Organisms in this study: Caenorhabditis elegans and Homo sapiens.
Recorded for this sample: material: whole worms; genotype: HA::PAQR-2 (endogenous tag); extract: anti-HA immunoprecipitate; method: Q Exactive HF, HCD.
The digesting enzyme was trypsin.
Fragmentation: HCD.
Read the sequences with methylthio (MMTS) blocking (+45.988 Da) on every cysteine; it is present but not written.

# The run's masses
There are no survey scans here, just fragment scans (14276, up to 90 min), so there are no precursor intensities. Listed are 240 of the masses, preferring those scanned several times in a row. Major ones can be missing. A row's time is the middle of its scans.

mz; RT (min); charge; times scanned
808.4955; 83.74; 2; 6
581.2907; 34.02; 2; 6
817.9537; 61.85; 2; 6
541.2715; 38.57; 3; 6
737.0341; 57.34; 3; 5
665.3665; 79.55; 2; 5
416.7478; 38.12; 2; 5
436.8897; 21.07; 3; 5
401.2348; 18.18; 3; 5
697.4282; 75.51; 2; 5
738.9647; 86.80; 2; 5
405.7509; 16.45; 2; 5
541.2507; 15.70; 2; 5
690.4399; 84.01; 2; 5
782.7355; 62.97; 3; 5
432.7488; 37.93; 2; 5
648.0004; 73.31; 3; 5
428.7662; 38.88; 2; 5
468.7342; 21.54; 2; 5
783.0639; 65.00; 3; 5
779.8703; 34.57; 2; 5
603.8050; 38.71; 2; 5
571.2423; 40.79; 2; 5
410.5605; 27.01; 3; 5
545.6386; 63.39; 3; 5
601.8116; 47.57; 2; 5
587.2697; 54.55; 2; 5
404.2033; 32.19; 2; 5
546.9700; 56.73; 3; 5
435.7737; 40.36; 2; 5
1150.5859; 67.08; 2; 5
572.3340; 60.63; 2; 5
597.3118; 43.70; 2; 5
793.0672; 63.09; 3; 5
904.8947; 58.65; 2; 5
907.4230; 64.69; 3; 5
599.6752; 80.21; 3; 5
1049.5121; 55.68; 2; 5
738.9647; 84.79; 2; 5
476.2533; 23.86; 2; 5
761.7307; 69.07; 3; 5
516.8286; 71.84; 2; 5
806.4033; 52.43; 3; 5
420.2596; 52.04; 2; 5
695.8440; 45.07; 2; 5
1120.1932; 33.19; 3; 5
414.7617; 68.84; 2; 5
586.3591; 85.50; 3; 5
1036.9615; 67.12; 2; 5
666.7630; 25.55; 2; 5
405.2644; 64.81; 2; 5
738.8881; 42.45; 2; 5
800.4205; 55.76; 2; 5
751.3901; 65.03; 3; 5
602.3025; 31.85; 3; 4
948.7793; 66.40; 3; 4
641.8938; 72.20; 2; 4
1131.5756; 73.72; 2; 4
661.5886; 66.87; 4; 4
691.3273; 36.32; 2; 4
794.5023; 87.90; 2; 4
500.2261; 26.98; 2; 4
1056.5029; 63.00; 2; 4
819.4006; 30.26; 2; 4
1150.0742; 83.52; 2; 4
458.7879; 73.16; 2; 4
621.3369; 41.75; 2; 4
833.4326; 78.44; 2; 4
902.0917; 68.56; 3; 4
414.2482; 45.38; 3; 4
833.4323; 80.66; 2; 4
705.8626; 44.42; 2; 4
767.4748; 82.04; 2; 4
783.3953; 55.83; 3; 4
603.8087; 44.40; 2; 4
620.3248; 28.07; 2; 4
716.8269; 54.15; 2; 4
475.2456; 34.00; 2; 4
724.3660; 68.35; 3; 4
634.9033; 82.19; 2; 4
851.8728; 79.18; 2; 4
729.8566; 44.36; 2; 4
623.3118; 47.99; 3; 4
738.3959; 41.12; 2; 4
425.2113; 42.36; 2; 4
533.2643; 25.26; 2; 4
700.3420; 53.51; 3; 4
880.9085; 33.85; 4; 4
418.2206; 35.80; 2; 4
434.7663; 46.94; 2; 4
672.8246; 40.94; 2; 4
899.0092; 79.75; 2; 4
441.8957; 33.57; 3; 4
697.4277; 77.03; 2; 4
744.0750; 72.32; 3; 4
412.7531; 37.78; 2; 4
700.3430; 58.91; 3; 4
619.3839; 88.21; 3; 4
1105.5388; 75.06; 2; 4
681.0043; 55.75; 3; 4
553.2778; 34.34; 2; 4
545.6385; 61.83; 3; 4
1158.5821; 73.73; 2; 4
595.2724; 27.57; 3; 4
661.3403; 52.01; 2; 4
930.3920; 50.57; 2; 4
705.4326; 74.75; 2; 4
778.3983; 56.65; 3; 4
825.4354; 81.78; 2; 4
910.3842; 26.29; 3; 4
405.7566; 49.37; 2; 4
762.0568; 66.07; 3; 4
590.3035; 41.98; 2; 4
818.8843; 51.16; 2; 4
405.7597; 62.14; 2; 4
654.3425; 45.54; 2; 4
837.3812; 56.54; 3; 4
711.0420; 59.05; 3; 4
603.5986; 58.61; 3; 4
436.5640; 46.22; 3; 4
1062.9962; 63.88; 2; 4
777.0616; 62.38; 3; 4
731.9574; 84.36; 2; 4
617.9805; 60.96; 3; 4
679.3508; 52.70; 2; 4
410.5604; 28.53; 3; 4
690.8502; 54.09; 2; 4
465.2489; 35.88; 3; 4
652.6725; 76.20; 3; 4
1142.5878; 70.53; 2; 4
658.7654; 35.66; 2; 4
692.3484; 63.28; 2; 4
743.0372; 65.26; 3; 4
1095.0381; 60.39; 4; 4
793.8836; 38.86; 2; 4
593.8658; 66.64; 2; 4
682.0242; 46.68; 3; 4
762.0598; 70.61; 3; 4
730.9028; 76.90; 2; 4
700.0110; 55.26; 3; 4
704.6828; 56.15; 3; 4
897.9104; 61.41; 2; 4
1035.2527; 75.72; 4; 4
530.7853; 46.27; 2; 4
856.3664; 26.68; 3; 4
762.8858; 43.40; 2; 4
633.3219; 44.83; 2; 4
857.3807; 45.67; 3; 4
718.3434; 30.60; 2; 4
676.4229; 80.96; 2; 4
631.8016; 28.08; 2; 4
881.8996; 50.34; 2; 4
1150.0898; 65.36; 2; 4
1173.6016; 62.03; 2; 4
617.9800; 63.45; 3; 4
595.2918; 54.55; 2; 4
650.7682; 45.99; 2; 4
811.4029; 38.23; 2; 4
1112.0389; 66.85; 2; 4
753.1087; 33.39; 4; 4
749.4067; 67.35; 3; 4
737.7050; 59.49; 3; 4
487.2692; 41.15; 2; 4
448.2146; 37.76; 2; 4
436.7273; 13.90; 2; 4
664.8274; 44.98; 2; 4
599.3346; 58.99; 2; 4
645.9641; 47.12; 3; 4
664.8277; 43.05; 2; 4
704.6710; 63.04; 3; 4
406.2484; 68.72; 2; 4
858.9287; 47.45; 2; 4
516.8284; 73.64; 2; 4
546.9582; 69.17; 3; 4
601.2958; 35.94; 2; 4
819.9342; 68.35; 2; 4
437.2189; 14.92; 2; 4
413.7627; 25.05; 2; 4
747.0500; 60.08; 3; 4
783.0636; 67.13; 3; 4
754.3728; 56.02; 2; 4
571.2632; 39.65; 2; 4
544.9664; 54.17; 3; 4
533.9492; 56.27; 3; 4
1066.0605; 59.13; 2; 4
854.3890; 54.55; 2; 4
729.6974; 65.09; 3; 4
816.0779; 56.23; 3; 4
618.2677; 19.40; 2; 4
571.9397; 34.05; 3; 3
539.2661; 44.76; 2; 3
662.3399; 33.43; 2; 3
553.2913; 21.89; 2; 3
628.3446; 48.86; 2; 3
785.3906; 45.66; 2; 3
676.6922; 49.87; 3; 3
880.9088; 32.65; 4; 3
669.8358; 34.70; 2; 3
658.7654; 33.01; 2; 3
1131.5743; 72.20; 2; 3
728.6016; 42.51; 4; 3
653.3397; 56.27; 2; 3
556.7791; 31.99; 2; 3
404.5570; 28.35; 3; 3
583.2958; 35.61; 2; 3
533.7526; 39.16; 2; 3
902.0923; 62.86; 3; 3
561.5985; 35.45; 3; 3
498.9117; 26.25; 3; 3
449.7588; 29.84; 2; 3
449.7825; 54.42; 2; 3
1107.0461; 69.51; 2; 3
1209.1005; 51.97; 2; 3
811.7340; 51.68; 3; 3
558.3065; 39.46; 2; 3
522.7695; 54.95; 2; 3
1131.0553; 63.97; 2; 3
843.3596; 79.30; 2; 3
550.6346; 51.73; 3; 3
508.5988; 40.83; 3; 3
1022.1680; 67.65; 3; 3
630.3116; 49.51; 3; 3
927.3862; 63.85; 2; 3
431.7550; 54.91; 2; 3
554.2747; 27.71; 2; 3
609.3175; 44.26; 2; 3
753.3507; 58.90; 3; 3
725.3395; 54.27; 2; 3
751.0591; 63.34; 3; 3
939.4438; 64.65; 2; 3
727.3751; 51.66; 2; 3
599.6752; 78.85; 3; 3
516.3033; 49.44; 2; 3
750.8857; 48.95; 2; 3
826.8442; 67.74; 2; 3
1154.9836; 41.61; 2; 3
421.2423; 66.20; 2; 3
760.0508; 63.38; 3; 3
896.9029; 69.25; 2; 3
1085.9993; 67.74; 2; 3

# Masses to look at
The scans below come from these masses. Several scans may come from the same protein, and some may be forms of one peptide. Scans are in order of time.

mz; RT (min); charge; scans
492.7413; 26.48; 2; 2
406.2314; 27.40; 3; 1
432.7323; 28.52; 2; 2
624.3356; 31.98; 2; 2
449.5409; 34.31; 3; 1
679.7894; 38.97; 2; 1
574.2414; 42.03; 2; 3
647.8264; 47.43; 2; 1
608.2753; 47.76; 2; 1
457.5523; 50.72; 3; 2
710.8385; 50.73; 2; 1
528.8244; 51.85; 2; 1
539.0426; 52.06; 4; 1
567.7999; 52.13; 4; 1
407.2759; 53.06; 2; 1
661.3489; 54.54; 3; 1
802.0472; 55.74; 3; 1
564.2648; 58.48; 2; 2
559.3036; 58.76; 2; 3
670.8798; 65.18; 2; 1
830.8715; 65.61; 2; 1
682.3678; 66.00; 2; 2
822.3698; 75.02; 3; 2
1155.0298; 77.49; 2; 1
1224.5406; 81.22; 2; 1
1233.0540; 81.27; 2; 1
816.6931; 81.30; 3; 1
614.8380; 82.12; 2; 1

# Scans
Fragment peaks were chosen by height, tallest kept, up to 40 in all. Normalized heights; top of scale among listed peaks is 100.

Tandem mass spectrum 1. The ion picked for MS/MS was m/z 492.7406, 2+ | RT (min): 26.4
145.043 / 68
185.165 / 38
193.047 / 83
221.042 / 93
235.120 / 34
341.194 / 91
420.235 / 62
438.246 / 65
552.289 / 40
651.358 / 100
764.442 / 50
Identified fragments:
341.194 → y3
438.246 → y4
552.289 → y5
651.358 → y6
764.442 → y7
221.042 → b2
420.235 → y4-H2O
193.047 → a2
235.120 → PH internal
Proposed peptide: CAIVNPHGK (99%)

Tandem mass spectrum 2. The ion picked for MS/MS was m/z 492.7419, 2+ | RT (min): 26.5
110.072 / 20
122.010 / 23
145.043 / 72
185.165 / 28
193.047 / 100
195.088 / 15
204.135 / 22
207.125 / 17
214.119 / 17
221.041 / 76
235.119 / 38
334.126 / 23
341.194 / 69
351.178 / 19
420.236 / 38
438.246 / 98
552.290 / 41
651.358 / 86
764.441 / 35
The same precursor as scan 1 and at about the same time. Recurring here: scan 1's b2, y3, y4, y5, y6 and y7.
Identified fragments:
204.135 → y2
341.194 → y3
438.246 → y4
552.290 → y5
651.358 → y6
764.441 → y7
221.041 → b2
334.126 → b3
420.236 → y4-H2O
122.010 → a1
193.047 → a2
195.088 → HG internal
207.125 → PH-CO internal
214.119 → VN internal
235.119 → PH internal
110.072 → imm H
Proposed peptide: CAIVNPHGK (99%)

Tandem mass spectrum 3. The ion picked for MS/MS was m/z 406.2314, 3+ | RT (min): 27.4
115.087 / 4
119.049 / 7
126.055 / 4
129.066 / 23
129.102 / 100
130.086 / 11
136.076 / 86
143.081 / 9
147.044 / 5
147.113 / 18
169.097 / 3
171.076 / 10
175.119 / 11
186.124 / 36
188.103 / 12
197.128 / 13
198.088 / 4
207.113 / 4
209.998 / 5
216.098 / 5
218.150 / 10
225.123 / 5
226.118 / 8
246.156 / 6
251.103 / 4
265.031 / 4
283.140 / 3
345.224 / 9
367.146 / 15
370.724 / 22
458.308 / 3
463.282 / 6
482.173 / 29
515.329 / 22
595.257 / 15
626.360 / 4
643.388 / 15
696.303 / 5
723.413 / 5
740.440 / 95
Identified fragments:
175.119 → y1
246.156 → y2
345.224 → y3
458.308 → y4
515.329 → y5
643.388 → y6
740.440 → y7
370.724 → y7++
463.282 → y9++
129.066 → b2
626.360 → y6-NH3
723.413 → y7-NH3
186.124 → GK internal
226.118 → PQ internal
283.140 → PQG internal
136.076 → imm Y
Proposed peptide: GAYGKPQGLVAR (99%)

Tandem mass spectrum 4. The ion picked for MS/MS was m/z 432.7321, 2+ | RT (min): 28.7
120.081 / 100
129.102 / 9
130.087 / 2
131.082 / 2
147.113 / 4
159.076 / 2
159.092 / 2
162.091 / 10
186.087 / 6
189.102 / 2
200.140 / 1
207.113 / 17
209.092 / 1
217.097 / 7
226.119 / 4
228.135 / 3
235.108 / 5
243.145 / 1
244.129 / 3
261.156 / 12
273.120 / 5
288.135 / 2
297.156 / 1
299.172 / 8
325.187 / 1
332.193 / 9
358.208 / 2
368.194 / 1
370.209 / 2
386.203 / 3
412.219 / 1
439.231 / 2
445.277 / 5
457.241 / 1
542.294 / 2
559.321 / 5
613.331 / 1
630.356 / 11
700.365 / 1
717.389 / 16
Identified fragments:
147.113 → y1
261.156 → y2
332.193 → y3
445.277 → y4
559.321 → y5
630.356 → y6
717.389 → y7
235.108 → b2
129.102 → y1-H2O
130.087 → y1-NH3
243.145 → y2-H2O
244.129 → y2-NH3
542.294 → y5-NH3
613.331 → y6-NH3
700.365 → y7-NH3
217.097 → b2-H2O
288.135 → b3-H2O
207.113 → a2
131.082 → SA-CO internal
159.076 → SA internal
186.087 → AN internal
200.140 → NL-CO internal
228.135 → NL internal
273.120 → SAN internal
299.172 → ANL internal
370.209 → ANLA internal
386.203 → SANL internal
120.081 → imm F
Proposed peptide: FSANLANK (99%)

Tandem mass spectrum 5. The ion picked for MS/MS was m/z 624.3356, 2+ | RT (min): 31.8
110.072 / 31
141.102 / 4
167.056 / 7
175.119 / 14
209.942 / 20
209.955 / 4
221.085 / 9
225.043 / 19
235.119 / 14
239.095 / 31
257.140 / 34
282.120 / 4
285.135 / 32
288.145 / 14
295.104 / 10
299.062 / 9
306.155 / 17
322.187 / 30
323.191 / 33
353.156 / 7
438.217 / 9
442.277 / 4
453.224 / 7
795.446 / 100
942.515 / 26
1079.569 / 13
Identified fragments:
175.119 → y1
442.277 → y4
795.446 → y7
942.515 → y8
1079.569 → y9
306.155 → b3
453.224 → b4
288.145 → b3-H2O
141.102 → a2
235.119 → PH internal
257.140 → HF-CO internal
285.135 → HF internal
110.072 → imm H
Proposed peptide: APHFPQQPVAR (99%)

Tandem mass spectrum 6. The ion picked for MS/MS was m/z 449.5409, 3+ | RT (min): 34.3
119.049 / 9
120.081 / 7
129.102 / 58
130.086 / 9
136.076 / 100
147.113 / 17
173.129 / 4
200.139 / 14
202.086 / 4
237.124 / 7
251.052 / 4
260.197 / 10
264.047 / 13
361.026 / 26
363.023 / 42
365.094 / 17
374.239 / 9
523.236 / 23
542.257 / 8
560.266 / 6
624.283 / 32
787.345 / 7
Identified fragments:
147.113 → y1
260.197 → y2
374.239 → y3
523.236 → y4
624.283 → y5
787.345 → y6
200.139 → b2
560.266 → b6
129.102 → y1-H2O
130.086 → y1-NH3
542.257 → b6-H2O
251.052 → TC internal
264.047 → CN internal
365.094 → TCN internal
136.076 → imm Y
Proposed peptide: AKDSGTYTCNIK (99%)

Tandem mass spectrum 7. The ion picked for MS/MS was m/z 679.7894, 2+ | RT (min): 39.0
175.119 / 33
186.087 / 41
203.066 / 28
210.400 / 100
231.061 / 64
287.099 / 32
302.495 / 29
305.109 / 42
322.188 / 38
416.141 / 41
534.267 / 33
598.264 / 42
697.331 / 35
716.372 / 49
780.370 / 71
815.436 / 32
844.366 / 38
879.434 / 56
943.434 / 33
Identified fragments:
175.119 → y1
322.188 → y2
598.264 → y4
697.331 → y5
844.366 → y6
943.434 → y7
231.061 → b2
416.141 → b4
534.267 → y4-CH4SO
780.370 → y6-CH4SO
879.434 → y7-CH4SO
203.066 → a2
186.087 → GQ internal
Proposed peptide: DDGQVM(ox)VM(ox)EFR (99%)

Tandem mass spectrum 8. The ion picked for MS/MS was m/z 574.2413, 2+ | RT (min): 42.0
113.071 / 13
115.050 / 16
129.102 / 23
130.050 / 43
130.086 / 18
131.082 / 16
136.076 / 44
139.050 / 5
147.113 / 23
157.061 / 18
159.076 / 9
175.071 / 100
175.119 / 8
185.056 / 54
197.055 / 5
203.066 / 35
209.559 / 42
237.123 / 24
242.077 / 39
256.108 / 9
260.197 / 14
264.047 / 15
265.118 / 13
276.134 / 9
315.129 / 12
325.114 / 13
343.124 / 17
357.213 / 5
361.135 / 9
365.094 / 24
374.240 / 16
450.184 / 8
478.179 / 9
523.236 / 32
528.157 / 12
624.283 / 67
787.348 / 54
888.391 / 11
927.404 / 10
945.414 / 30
Against scan 6, this peptide measures about 199.13 Da lighter. Recurring here: scan 6's y1, y2, y3, y4, y5 and y6. Shifted by that mass: scan 6's b6 to 361.135 (b4 here).
Identified fragments:
147.113 → y1
260.197 → y2
374.240 → y3
523.236 → y4
624.283 → y5
787.348 → y6
888.391 → y7
945.414 → y8
203.066 → b2
361.135 → b4
129.102 → y1-H2O
130.086 → y1-NH3
357.213 → y3-NH3
927.404 → y8-H2O
185.056 → b2-H2O
242.077 → b3-H2O
343.124 → b4-H2O
175.071 → a2
131.082 → GT-CO internal
159.076 → GT internal
237.123 → TY-CO internal
264.047 → CN internal
265.118 → TY internal
365.094 → TCN internal
478.179 → TCNI internal
528.157 → YTCN internal
136.076 → imm Y
Proposed peptide: DSGTYTCNIK (99%)

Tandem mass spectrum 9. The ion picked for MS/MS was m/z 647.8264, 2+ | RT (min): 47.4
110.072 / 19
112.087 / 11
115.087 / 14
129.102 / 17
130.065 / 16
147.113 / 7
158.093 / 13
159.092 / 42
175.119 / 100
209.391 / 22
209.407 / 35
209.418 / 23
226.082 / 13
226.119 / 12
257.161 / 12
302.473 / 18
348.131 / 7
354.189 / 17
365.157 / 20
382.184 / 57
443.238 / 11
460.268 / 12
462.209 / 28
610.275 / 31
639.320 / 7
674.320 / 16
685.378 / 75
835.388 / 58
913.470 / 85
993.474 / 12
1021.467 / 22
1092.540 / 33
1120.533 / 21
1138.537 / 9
Identified fragments:
175.119 → y1
460.268 → y3
685.378 → y5
913.470 → y7
226.082 → b2
382.184 → b3
610.275 → b5
835.388 → b7
1021.467 → b8
1120.533 → b9
158.093 → y1-NH3
257.161 → y2-NH3
443.238 → y3-NH3
365.157 → b3-NH3
462.209 → b4-NH3
354.189 → a3
993.474 → a8
1092.540 → a9
639.320 → precursor-NH3++
226.119 → PQ internal
112.087 → imm R-NH3
159.092 → imm W
Proposed peptide: (pyro)-QNRPMPQWVR (99%)

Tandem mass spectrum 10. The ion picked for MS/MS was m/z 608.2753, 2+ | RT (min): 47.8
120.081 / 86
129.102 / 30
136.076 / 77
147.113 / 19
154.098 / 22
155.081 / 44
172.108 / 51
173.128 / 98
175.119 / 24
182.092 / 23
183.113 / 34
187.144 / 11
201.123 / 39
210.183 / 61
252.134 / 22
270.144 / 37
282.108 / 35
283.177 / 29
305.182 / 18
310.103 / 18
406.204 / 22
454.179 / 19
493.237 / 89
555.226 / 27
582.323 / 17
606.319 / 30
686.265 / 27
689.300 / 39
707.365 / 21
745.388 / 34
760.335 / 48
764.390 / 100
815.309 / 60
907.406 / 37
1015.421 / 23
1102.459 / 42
Identified fragments:
147.113 → y1
305.182 → y3
454.179 → y4
555.226 → y5
686.265 → y6
815.309 → y7
1015.421 → y9
1102.459 → y10
201.123 → b2
129.102 → y1-H2O
183.113 → b2-H2O
270.144 → b3-H2O
173.128 → a2
Proposed peptide: ISSIEMTCASK (99%)

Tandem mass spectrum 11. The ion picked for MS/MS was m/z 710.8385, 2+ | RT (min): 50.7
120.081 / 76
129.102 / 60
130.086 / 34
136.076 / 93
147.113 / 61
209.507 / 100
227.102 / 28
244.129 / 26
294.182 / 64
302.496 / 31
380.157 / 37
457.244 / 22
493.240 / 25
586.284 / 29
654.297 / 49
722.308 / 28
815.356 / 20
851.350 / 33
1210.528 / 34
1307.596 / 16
Identified fragments:
147.113 → y1
294.182 → y2
457.244 → y3
586.284 → y4
815.356 → y6
1210.528 → y9
1307.596 → y10
654.297 → y10++
493.240 → b4
129.102 → y1-H2O
130.086 → y1-NH3
227.102 → PE internal
380.157 → PEH(ox) internal
722.308 → PEH(ox)IND internal
120.081 → imm F
136.076 → imm Y
Proposed peptide: IPEH(ox)INDEYFK (65%) / IP(ox)EHINDEYFK (10%)
Too few site-determining ions to place the modification firmly.

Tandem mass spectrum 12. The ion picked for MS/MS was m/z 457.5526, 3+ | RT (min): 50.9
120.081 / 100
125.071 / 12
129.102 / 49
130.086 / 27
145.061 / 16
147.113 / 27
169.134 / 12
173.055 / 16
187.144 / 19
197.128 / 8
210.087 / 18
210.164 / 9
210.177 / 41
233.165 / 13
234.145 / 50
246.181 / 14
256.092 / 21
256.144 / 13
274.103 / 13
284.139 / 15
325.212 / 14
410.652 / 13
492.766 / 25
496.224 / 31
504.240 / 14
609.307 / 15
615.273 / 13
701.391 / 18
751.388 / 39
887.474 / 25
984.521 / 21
Identified fragments:
147.113 → y1
246.181 → y2
496.224 → y4
609.307 → y5
615.273 → b6
129.102 → y1-H2O
130.086 → y1-NH3
120.081 → imm F
Proposed peptide: DKDAGQFICTVK (90%)

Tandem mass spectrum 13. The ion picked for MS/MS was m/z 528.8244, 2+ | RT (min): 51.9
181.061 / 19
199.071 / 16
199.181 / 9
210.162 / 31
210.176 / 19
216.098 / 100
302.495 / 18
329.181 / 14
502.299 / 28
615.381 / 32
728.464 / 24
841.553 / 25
Identified fragments:
502.299 → y5
615.381 → y6
728.464 → y7
841.553 → y8
216.098 → b2
329.181 → b3
199.071 → b2-NH3
Proposed peptide: SQIILGNLAK (90%)

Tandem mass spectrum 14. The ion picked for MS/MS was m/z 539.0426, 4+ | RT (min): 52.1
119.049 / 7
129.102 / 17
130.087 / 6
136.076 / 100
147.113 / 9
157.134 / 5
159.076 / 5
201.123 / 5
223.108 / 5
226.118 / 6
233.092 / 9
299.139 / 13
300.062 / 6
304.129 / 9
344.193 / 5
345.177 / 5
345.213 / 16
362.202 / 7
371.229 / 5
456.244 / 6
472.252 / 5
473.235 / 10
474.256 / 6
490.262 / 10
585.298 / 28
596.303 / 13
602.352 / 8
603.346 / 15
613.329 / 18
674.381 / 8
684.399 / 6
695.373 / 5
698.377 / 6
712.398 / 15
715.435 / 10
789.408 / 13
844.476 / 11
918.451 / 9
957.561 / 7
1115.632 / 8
Identified fragments:
147.113 → y1
345.213 → y3
474.256 → y4
602.352 → y5
715.435 → y6
844.476 → y7
957.561 → y8
1115.632 → y10
371.229 → b3
613.329 → b6
712.398 → b7
129.102 → y1-H2O
130.087 → y1-NH3
456.244 → y4-H2O
596.303 → b6-NH3
695.373 → b7-NH3
684.399 → a7
159.076 → SA internal
136.076 → imm Y
Proposed peptide: KLEAGNVYYSALEIKEPTK (99%)

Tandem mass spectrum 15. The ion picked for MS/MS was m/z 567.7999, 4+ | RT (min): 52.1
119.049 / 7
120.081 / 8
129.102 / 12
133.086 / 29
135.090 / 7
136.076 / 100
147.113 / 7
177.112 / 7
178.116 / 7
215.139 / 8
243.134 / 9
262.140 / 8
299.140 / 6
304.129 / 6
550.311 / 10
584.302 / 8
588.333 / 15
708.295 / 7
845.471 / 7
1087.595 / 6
Identified fragments:
147.113 → y1
262.140 → y2
588.333 → y5
845.471 → y7
1087.595 → y9
243.134 → b2
584.302 → b6
129.102 → y1-H2O
215.139 → a2
136.076 → imm Y
Proposed peptide: LEAGNVYYSALEIKEPTKDK (90%)

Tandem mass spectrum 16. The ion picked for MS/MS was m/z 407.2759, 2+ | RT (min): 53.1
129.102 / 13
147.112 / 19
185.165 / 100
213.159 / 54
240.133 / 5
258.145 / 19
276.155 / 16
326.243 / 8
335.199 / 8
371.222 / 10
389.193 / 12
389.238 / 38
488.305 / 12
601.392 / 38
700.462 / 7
Identified fragments:
147.112 → y1
276.155 → y2
389.238 → y3
488.305 → y4
601.392 → y5
700.462 → y6
213.159 → b2
326.243 → b3
129.102 → y1-H2O
258.145 → y2-H2O
185.165 → a2
Proposed peptide: LVLVLEK (99%)

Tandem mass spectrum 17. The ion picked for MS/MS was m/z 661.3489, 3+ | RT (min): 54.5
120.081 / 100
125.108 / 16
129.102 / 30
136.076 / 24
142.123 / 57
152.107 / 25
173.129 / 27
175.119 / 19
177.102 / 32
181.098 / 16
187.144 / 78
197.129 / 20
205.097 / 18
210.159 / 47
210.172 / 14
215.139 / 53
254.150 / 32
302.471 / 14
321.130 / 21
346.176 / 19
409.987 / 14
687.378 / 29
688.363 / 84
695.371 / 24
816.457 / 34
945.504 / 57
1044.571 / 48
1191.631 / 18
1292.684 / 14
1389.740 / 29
Identified fragments:
175.119 → y1
688.363 → y6
816.457 → y7
945.504 → y8
1044.571 → y9
1191.631 → y10
1292.684 → y11
1389.740 → y12
695.371 → y12++
215.139 → b2
197.129 → b2-H2O
254.150 → b3-H2O
187.144 → a2
177.102 → GF-CO internal
205.097 → GF internal
346.176 → PTF internal
120.081 → imm F
Proposed peptide: LTGFSSPTFVEKPQ(deam)ISSR (85%)

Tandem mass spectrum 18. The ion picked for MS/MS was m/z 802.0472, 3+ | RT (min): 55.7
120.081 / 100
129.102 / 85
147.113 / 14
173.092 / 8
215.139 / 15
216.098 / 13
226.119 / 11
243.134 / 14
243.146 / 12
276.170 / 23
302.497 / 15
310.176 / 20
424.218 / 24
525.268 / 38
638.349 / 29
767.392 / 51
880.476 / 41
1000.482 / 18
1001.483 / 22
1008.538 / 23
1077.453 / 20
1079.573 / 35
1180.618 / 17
Identified fragments:
147.113 → y1
310.176 → y2
424.218 → y3
525.268 → y4
638.349 → y5
767.392 → y6
880.476 → y7
1008.538 → y8
1079.573 → y9
1180.618 → y10
276.170 → b2
1077.453 → b10
129.102 → y1-H2O
173.092 → TA internal
215.139 → LT internal
216.098 → TN internal
243.134 → LE internal
120.081 → imm F
Proposed peptide: FKTNDEGNGNFTAQLELTNYK (90%)

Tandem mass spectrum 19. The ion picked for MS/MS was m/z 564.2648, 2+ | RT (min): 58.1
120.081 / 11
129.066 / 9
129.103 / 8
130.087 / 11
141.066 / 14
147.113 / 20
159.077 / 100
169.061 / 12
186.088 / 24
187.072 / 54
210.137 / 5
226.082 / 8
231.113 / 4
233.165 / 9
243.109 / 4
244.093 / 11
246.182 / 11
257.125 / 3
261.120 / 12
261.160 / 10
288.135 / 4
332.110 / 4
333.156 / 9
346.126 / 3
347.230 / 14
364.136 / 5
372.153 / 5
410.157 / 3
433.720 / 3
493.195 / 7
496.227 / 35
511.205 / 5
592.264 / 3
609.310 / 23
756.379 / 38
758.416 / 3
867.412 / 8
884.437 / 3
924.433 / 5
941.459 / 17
Compared with scan 12, the neutral mass is about 243.12 Da lighter. Recurring here: that scan's y1, y2, y4 and y5. Moved by the same mass: that scan's b6 to 372.153 (b4 here).
Identified fragments:
147.113 → y1
246.182 → y2
347.230 → y3
496.227 → y4
609.310 → y5
756.379 → y6
884.437 → y7
941.459 → y8
187.072 → b2
244.093 → b3
372.153 → b4
129.103 → y1-H2O
130.087 → y1-NH3
867.412 → y7-NH3
433.720 → y7-H2O++
924.433 → y8-NH3
169.061 → b2-H2O
226.082 → b3-H2O
159.077 → a2
129.066 → AG internal
186.088 → GQ internal
233.165 → FI-CO internal
257.125 → AGQ internal
261.160 → FI internal
333.156 → GQF internal
346.126 → ICT-H2O internal
364.136 → ICT internal
410.157 → FIC internal
511.205 → FICT internal
120.081 → imm F
Proposed peptide: DAGQFICTVK (99%)

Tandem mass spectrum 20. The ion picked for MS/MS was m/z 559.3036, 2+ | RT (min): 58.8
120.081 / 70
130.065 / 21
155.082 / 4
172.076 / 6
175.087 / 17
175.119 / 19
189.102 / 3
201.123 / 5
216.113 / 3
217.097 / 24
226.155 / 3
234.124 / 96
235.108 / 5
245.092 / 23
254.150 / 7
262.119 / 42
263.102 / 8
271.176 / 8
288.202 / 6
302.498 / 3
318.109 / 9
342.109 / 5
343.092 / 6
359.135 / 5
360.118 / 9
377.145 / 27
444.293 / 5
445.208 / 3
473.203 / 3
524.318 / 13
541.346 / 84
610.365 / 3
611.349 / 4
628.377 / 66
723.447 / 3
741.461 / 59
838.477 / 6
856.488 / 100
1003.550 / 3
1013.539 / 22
Identified fragments:
175.119 → y1
288.202 → y2
444.293 → y4
541.346 → y5
271.176 → y5++
628.377 → y6
741.461 → y7
856.488 → y8
1003.550 → y9
262.119 → b2
377.145 → b3
524.318 → y5-NH3
610.365 → y6-H2O
611.349 → y6-NH3
723.447 → y7-H2O
838.477 → y8-H2O
245.092 → b2-NH3
359.135 → b3-H2O
360.118 → b3-NH3
473.203 → b4-NH3
234.124 → a2
155.082 → PG internal
201.123 → LS internal
235.108 → FD-CO internal
254.150 → PGV internal
263.102 → FD internal
120.081 → imm F
Proposed peptide: NFDLSPGVLR (99%)

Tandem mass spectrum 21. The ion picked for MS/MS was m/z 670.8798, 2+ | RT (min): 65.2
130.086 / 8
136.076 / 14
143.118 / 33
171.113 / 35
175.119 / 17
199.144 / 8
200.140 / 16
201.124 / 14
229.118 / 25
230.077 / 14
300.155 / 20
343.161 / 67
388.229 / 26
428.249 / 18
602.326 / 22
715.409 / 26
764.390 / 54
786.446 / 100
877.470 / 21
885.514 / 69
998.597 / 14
Identified fragments:
175.119 → y1
388.229 → y3
602.326 → y5
715.409 → y6
786.446 → y7
885.514 → y8
998.597 → y9
229.118 → b2
343.161 → b3
201.124 → a2
143.118 → VA-CO internal
171.113 → VA internal
230.077 → DN internal
Proposed peptide: LDNLVAIVDVNR (99%)

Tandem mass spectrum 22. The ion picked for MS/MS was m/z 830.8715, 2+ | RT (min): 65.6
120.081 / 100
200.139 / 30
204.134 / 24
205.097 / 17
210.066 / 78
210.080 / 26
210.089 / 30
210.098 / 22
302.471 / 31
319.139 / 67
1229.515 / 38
Identified fragments:
204.134 → y2
205.097 → b2
319.139 → b3
1229.515 → b11
120.081 → imm F
Proposed peptide: FGNITSCEVMTVEGK (90%)

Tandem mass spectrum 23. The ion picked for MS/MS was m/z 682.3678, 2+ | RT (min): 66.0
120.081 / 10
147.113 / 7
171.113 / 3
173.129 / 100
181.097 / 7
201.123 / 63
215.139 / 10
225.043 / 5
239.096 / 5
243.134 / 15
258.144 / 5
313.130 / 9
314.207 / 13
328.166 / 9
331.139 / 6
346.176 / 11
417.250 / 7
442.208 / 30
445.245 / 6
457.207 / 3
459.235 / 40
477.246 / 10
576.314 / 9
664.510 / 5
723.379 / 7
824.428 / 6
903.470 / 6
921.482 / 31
Identified fragments:
147.113 → y1
477.246 → y3
576.314 → y4
723.379 → y5
824.428 → y6
921.482 → y7
201.123 → b2
314.207 → b3
258.144 → y2-NH3
459.235 → y3-H2O
903.470 → y7-H2O
173.129 → a2
215.139 → LE-CO internal
243.134 → LE internal
328.166 → PTF-H2O internal
331.139 → W(ox)Q internal
346.176 → PTF internal
445.245 → PTFV internal
120.081 → imm F
Proposed peptide: SILEPTFVW(ox)QK (75%)

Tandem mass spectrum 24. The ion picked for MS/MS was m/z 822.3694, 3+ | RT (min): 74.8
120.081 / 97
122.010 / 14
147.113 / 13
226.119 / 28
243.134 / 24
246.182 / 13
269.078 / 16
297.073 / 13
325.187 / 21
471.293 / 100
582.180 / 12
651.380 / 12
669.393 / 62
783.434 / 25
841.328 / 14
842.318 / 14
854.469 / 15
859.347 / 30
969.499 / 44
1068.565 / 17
Identified fragments:
147.113 → y1
246.182 → y2
471.293 → y4
669.393 → y6
783.434 → y7
854.469 → y8
969.499 → y9
1068.565 → y10
859.347 → b8
651.380 → y6-H2O
841.328 → b8-H2O
842.318 → b8-NH3
226.119 → PQ internal
243.134 → LE internal
269.078 → CF-CO internal
297.073 → CF internal
325.187 → PQV internal
120.081 → imm F
Proposed peptide: QNDDGSLELECFVDANPTPQVK (90%)

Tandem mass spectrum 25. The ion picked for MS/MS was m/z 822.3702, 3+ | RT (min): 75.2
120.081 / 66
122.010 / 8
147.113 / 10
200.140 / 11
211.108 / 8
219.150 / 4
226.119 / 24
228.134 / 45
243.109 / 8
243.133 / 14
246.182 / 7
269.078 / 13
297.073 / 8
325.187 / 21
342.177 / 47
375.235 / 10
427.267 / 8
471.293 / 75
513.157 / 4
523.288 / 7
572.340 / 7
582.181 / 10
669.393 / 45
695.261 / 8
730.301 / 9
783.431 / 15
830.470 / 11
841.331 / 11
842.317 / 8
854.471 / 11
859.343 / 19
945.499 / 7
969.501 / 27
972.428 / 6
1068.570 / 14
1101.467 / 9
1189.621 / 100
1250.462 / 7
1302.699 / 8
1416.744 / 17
The same precursor as scan 24 and at about the same time. Shared peaks include scan 24's y1, y2, y4, y6, y7, y8, y9 and y10.
Identified fragments:
147.113 → y1
246.182 → y2
471.293 → y4
572.340 → y5
669.393 → y6
783.431 → y7
854.471 → y8
969.501 → y9
1068.570 → y10
243.109 → b2
730.301 → b7
859.343 → b8
972.428 → b9
1101.467 → b10
1250.462 → b11
513.157 → b5-NH3
841.331 → b8-H2O
842.317 → b8-NH3
200.140 → QV-CO internal
226.119 → PQ internal
228.134 → QV internal
243.133 → LE internal
269.078 → CF-CO internal
297.073 → CF internal
325.187 → PQV internal
523.288 → PTPQV internal
120.081 → imm F
Proposed peptide: QNDDGSLELECFVDANPTPQVK (99%)

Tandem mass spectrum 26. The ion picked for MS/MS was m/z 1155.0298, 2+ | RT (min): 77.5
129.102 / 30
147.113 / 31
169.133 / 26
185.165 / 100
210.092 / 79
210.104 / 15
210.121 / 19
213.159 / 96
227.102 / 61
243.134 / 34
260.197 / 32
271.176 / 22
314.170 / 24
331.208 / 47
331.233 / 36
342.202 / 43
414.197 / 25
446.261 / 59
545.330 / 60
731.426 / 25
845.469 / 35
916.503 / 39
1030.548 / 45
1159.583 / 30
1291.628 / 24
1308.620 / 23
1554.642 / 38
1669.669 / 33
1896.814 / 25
Identified fragments:
147.113 → y1
260.197 → y2
331.233 → y3
446.261 → y4
545.330 → y5
731.426 → y7
845.469 → y8
916.503 → y9
1030.548 → y10
1159.583 → y11
1554.642 → y14
1669.669 → y15
1896.814 → y18
213.159 → b2
342.202 → b3
129.102 → y1-H2O
185.165 → a2
243.134 → LE internal
314.170 → LEA internal
Proposed peptide: VLEAGGLDCDMENANSVVDALK (99%)

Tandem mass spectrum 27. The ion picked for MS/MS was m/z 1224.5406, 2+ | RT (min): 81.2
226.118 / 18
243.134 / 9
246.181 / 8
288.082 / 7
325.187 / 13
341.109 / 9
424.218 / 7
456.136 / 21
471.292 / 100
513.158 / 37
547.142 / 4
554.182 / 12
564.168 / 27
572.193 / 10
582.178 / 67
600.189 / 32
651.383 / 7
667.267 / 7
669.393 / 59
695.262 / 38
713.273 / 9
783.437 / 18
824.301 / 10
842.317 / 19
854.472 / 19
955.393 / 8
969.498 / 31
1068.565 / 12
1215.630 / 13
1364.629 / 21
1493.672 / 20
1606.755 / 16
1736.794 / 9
Against scan 24, this peptide measures about 17.02 Da lighter. Recurring here: that scan's y2, y4, y6, y7, y8, y9 and y10. Shifted by that mass: scan 24's b8 to 842.317.
Identified fragments:
246.181 → y2
471.292 → y4
669.393 → y6
783.437 → y7
854.472 → y8
969.498 → y9
1068.565 → y10
1215.630 → y11
1364.629 → y12
1493.672 → y13
1606.755 → y14
341.109 → b3
456.136 → b4
513.158 → b5
600.189 → b6
713.273 → b7
842.317 → b8
955.393 → b9
651.383 → y6-H2O
582.178 → b6-H2O
695.262 → b7-H2O
824.301 → b8-H2O
572.193 → a6
226.118 → PQ internal
243.134 → LE internal
288.082 → DDG internal
325.187 → PQV internal
424.218 → PTPQ internal
Proposed peptide: (pyro)-QNDDGSLELECFVDANPTPQVK (99%)

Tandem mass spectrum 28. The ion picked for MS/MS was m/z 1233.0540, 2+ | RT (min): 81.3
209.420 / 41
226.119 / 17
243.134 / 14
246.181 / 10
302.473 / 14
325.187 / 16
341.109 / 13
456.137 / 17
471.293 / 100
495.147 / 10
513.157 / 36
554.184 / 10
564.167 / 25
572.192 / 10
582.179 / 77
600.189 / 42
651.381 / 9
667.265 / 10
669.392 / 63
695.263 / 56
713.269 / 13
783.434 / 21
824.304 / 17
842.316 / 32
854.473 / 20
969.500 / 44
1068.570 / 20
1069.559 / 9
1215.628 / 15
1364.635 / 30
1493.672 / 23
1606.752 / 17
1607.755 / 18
The same neutral mass as scan 25, at another charge, but 6 min later. Recurring here: scan 25's y2, y4, y6, y7, y8, y9 and y10.
Identified fragments:
246.181 → y2
471.293 → y4
669.392 → y6
783.434 → y7
854.473 → y8
969.500 → y9
1068.570 → y10
1215.628 → y11
1364.635 → y12
1493.672 → y13
1606.752 → y14
651.381 → y6-H2O
341.109 → b3-NH3
456.137 → b4-NH3
513.157 → b5-NH3
600.189 → b6-NH3
713.269 → b7-NH3
842.316 → b8-NH3
226.119 → PQ internal
243.134 → LE internal
325.187 → PQV internal
1607.755 → y14 isotope
Proposed peptide: QNDDGSLELECFVDANPTPQVK (99%)

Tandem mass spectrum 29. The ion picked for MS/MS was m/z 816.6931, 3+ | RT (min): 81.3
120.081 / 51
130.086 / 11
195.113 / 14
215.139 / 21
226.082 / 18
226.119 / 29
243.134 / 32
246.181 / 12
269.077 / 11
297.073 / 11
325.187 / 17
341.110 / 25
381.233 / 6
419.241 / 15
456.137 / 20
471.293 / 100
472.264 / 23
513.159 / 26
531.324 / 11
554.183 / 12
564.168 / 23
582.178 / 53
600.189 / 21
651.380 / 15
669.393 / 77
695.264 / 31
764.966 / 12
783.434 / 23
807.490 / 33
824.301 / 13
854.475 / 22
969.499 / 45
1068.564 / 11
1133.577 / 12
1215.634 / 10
The same neutral mass as scan 27, at another charge and at about the same time. Shared peaks include scan 27's y2, y4, y6, y7, y8, y9, y10 and y11.
Identified fragments:
246.181 → y2
471.293 → y4
669.393 → y6
783.434 → y7
854.475 → y8
969.499 → y9
1068.564 → y10
1215.634 → y11
226.082 → b2
341.110 → b3
456.137 → b4
513.159 → b5
600.189 → b6
130.086 → y1-NH3
651.380 → y6-H2O
582.178 → b6-H2O
695.264 → b7-H2O
824.301 → b8-H2O
215.139 → LE-CO internal
226.119 → PQ internal
243.134 → LE internal
269.077 → CF-CO internal
297.073 → CF internal
325.187 → PQV internal
120.081 → imm F
Proposed peptide: (pyro)-QNDDGSLELECFVDANPTPQVK (99%)

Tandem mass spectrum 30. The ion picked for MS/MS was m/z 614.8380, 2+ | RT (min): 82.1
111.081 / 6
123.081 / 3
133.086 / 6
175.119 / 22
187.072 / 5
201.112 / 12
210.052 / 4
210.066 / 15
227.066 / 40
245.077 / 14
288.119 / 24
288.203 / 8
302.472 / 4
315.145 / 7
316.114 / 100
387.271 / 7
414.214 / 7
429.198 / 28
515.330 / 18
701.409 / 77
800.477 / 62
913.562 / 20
Identified fragments:
175.119 → y1
288.203 → y2
387.271 → y3
515.330 → y4
701.409 → y5
800.477 → y6
913.562 → y7
245.077 → b2
316.114 → b3
429.198 → b4
227.066 → b2-H2O
288.119 → a3
187.072 → DA internal
315.145 → WQ internal
414.214 → VWQ internal
Proposed peptide: (ac)-SDALVWQVIR (99%)

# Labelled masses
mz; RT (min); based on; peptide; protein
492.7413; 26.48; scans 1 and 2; CAIVNPHGK; dim-1
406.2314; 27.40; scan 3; GAYGKPQGLVAR; rpl-10L
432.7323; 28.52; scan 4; FSANLANK; dim-1
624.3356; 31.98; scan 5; APHFPQQPVAR; dim-1
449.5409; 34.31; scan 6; AKDSGTYTCNIK; dim-1
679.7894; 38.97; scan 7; DDGQVM(ox)VM(ox)EFR; dim-1
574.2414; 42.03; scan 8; DSGTYTCNIK; dim-1
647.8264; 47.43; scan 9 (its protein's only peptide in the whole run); (pyro)-QNRPMPQWVR; rpl-39 (rests on one peptide)
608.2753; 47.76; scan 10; ISSIEMTCASK; tkt-1
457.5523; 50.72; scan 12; DKDAGQFICTVK; dim-1
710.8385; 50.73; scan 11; IPEH(ox)INDEYFK (uncertain); rpl-6, if the peptide is right
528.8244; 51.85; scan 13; SQIILGNLAK; ribo-1
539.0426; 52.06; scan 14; KLEAGNVYYSALEIKEPTK; dim-1
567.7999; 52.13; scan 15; LEAGNVYYSALEIKEPTKDK; dim-1
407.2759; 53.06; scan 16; LVLVLEK; ribo-1
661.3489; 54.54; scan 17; LTGFSSPTFVEKPQ(deam)ISSR; dim-1
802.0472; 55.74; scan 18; FKTNDEGNGNFTAQLELTNYK; dim-1
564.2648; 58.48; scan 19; DAGQFICTVK; dim-1
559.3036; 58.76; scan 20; NFDLSPGVLR; rpl-6
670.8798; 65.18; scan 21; LDNLVAIVDVNR; tkt-1
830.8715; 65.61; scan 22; FGNITSCEVMTVEGK; Polyadenylate-binding protein (Q17350)
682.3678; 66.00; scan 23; SILEPTFVW(ox)QK (uncertain); dim-1, if the peptide is right
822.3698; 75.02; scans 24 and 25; QNDDGSLELECFVDANPTPQVK; dim-1
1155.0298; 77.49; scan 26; VLEAGGLDCDMENANSVVDALK; rplp-2.1
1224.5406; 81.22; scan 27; (pyro)-QNDDGSLELECFVDANPTPQVK; dim-1
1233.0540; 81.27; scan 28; QNDDGSLELECFVDANPTPQVK; dim-1
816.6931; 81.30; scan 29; (pyro)-QNDDGSLELECFVDANPTPQVK; dim-1
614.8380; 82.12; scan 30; (ac)-SDALVWQVIR; rpl-28

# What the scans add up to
- Scans 1, 2, 4, 5, 6, 7, 8, 12, 14, 15, 17, 18, 19, 24, 25, 27, 28 and 29: 13 peptides of Disorganized muscle protein 1 (dim-1, Q18066, Caenorhabditis elegans). These scans cover residues 322-354, 368-375, 399-407, 416-444, 478-508 and 581-613 of its 640 residues. Scan 23 may belong here too.
- Scans 10 and 21: 2 peptides of transketolase (tkt-1, O17759, Caenorhabditis elegans). These scans cover residues 20-30 and 171-182 of its 618 residues.
- Scans 13 and 16: 2 peptides of Dolichyl-diphosphooligosaccharide--protein glycosyltransferase subunit 1 (ribo-1, Q9GZH4, Caenorhabditis elegans). These scans cover residues 390-396 and 458-467 of its 586 residues.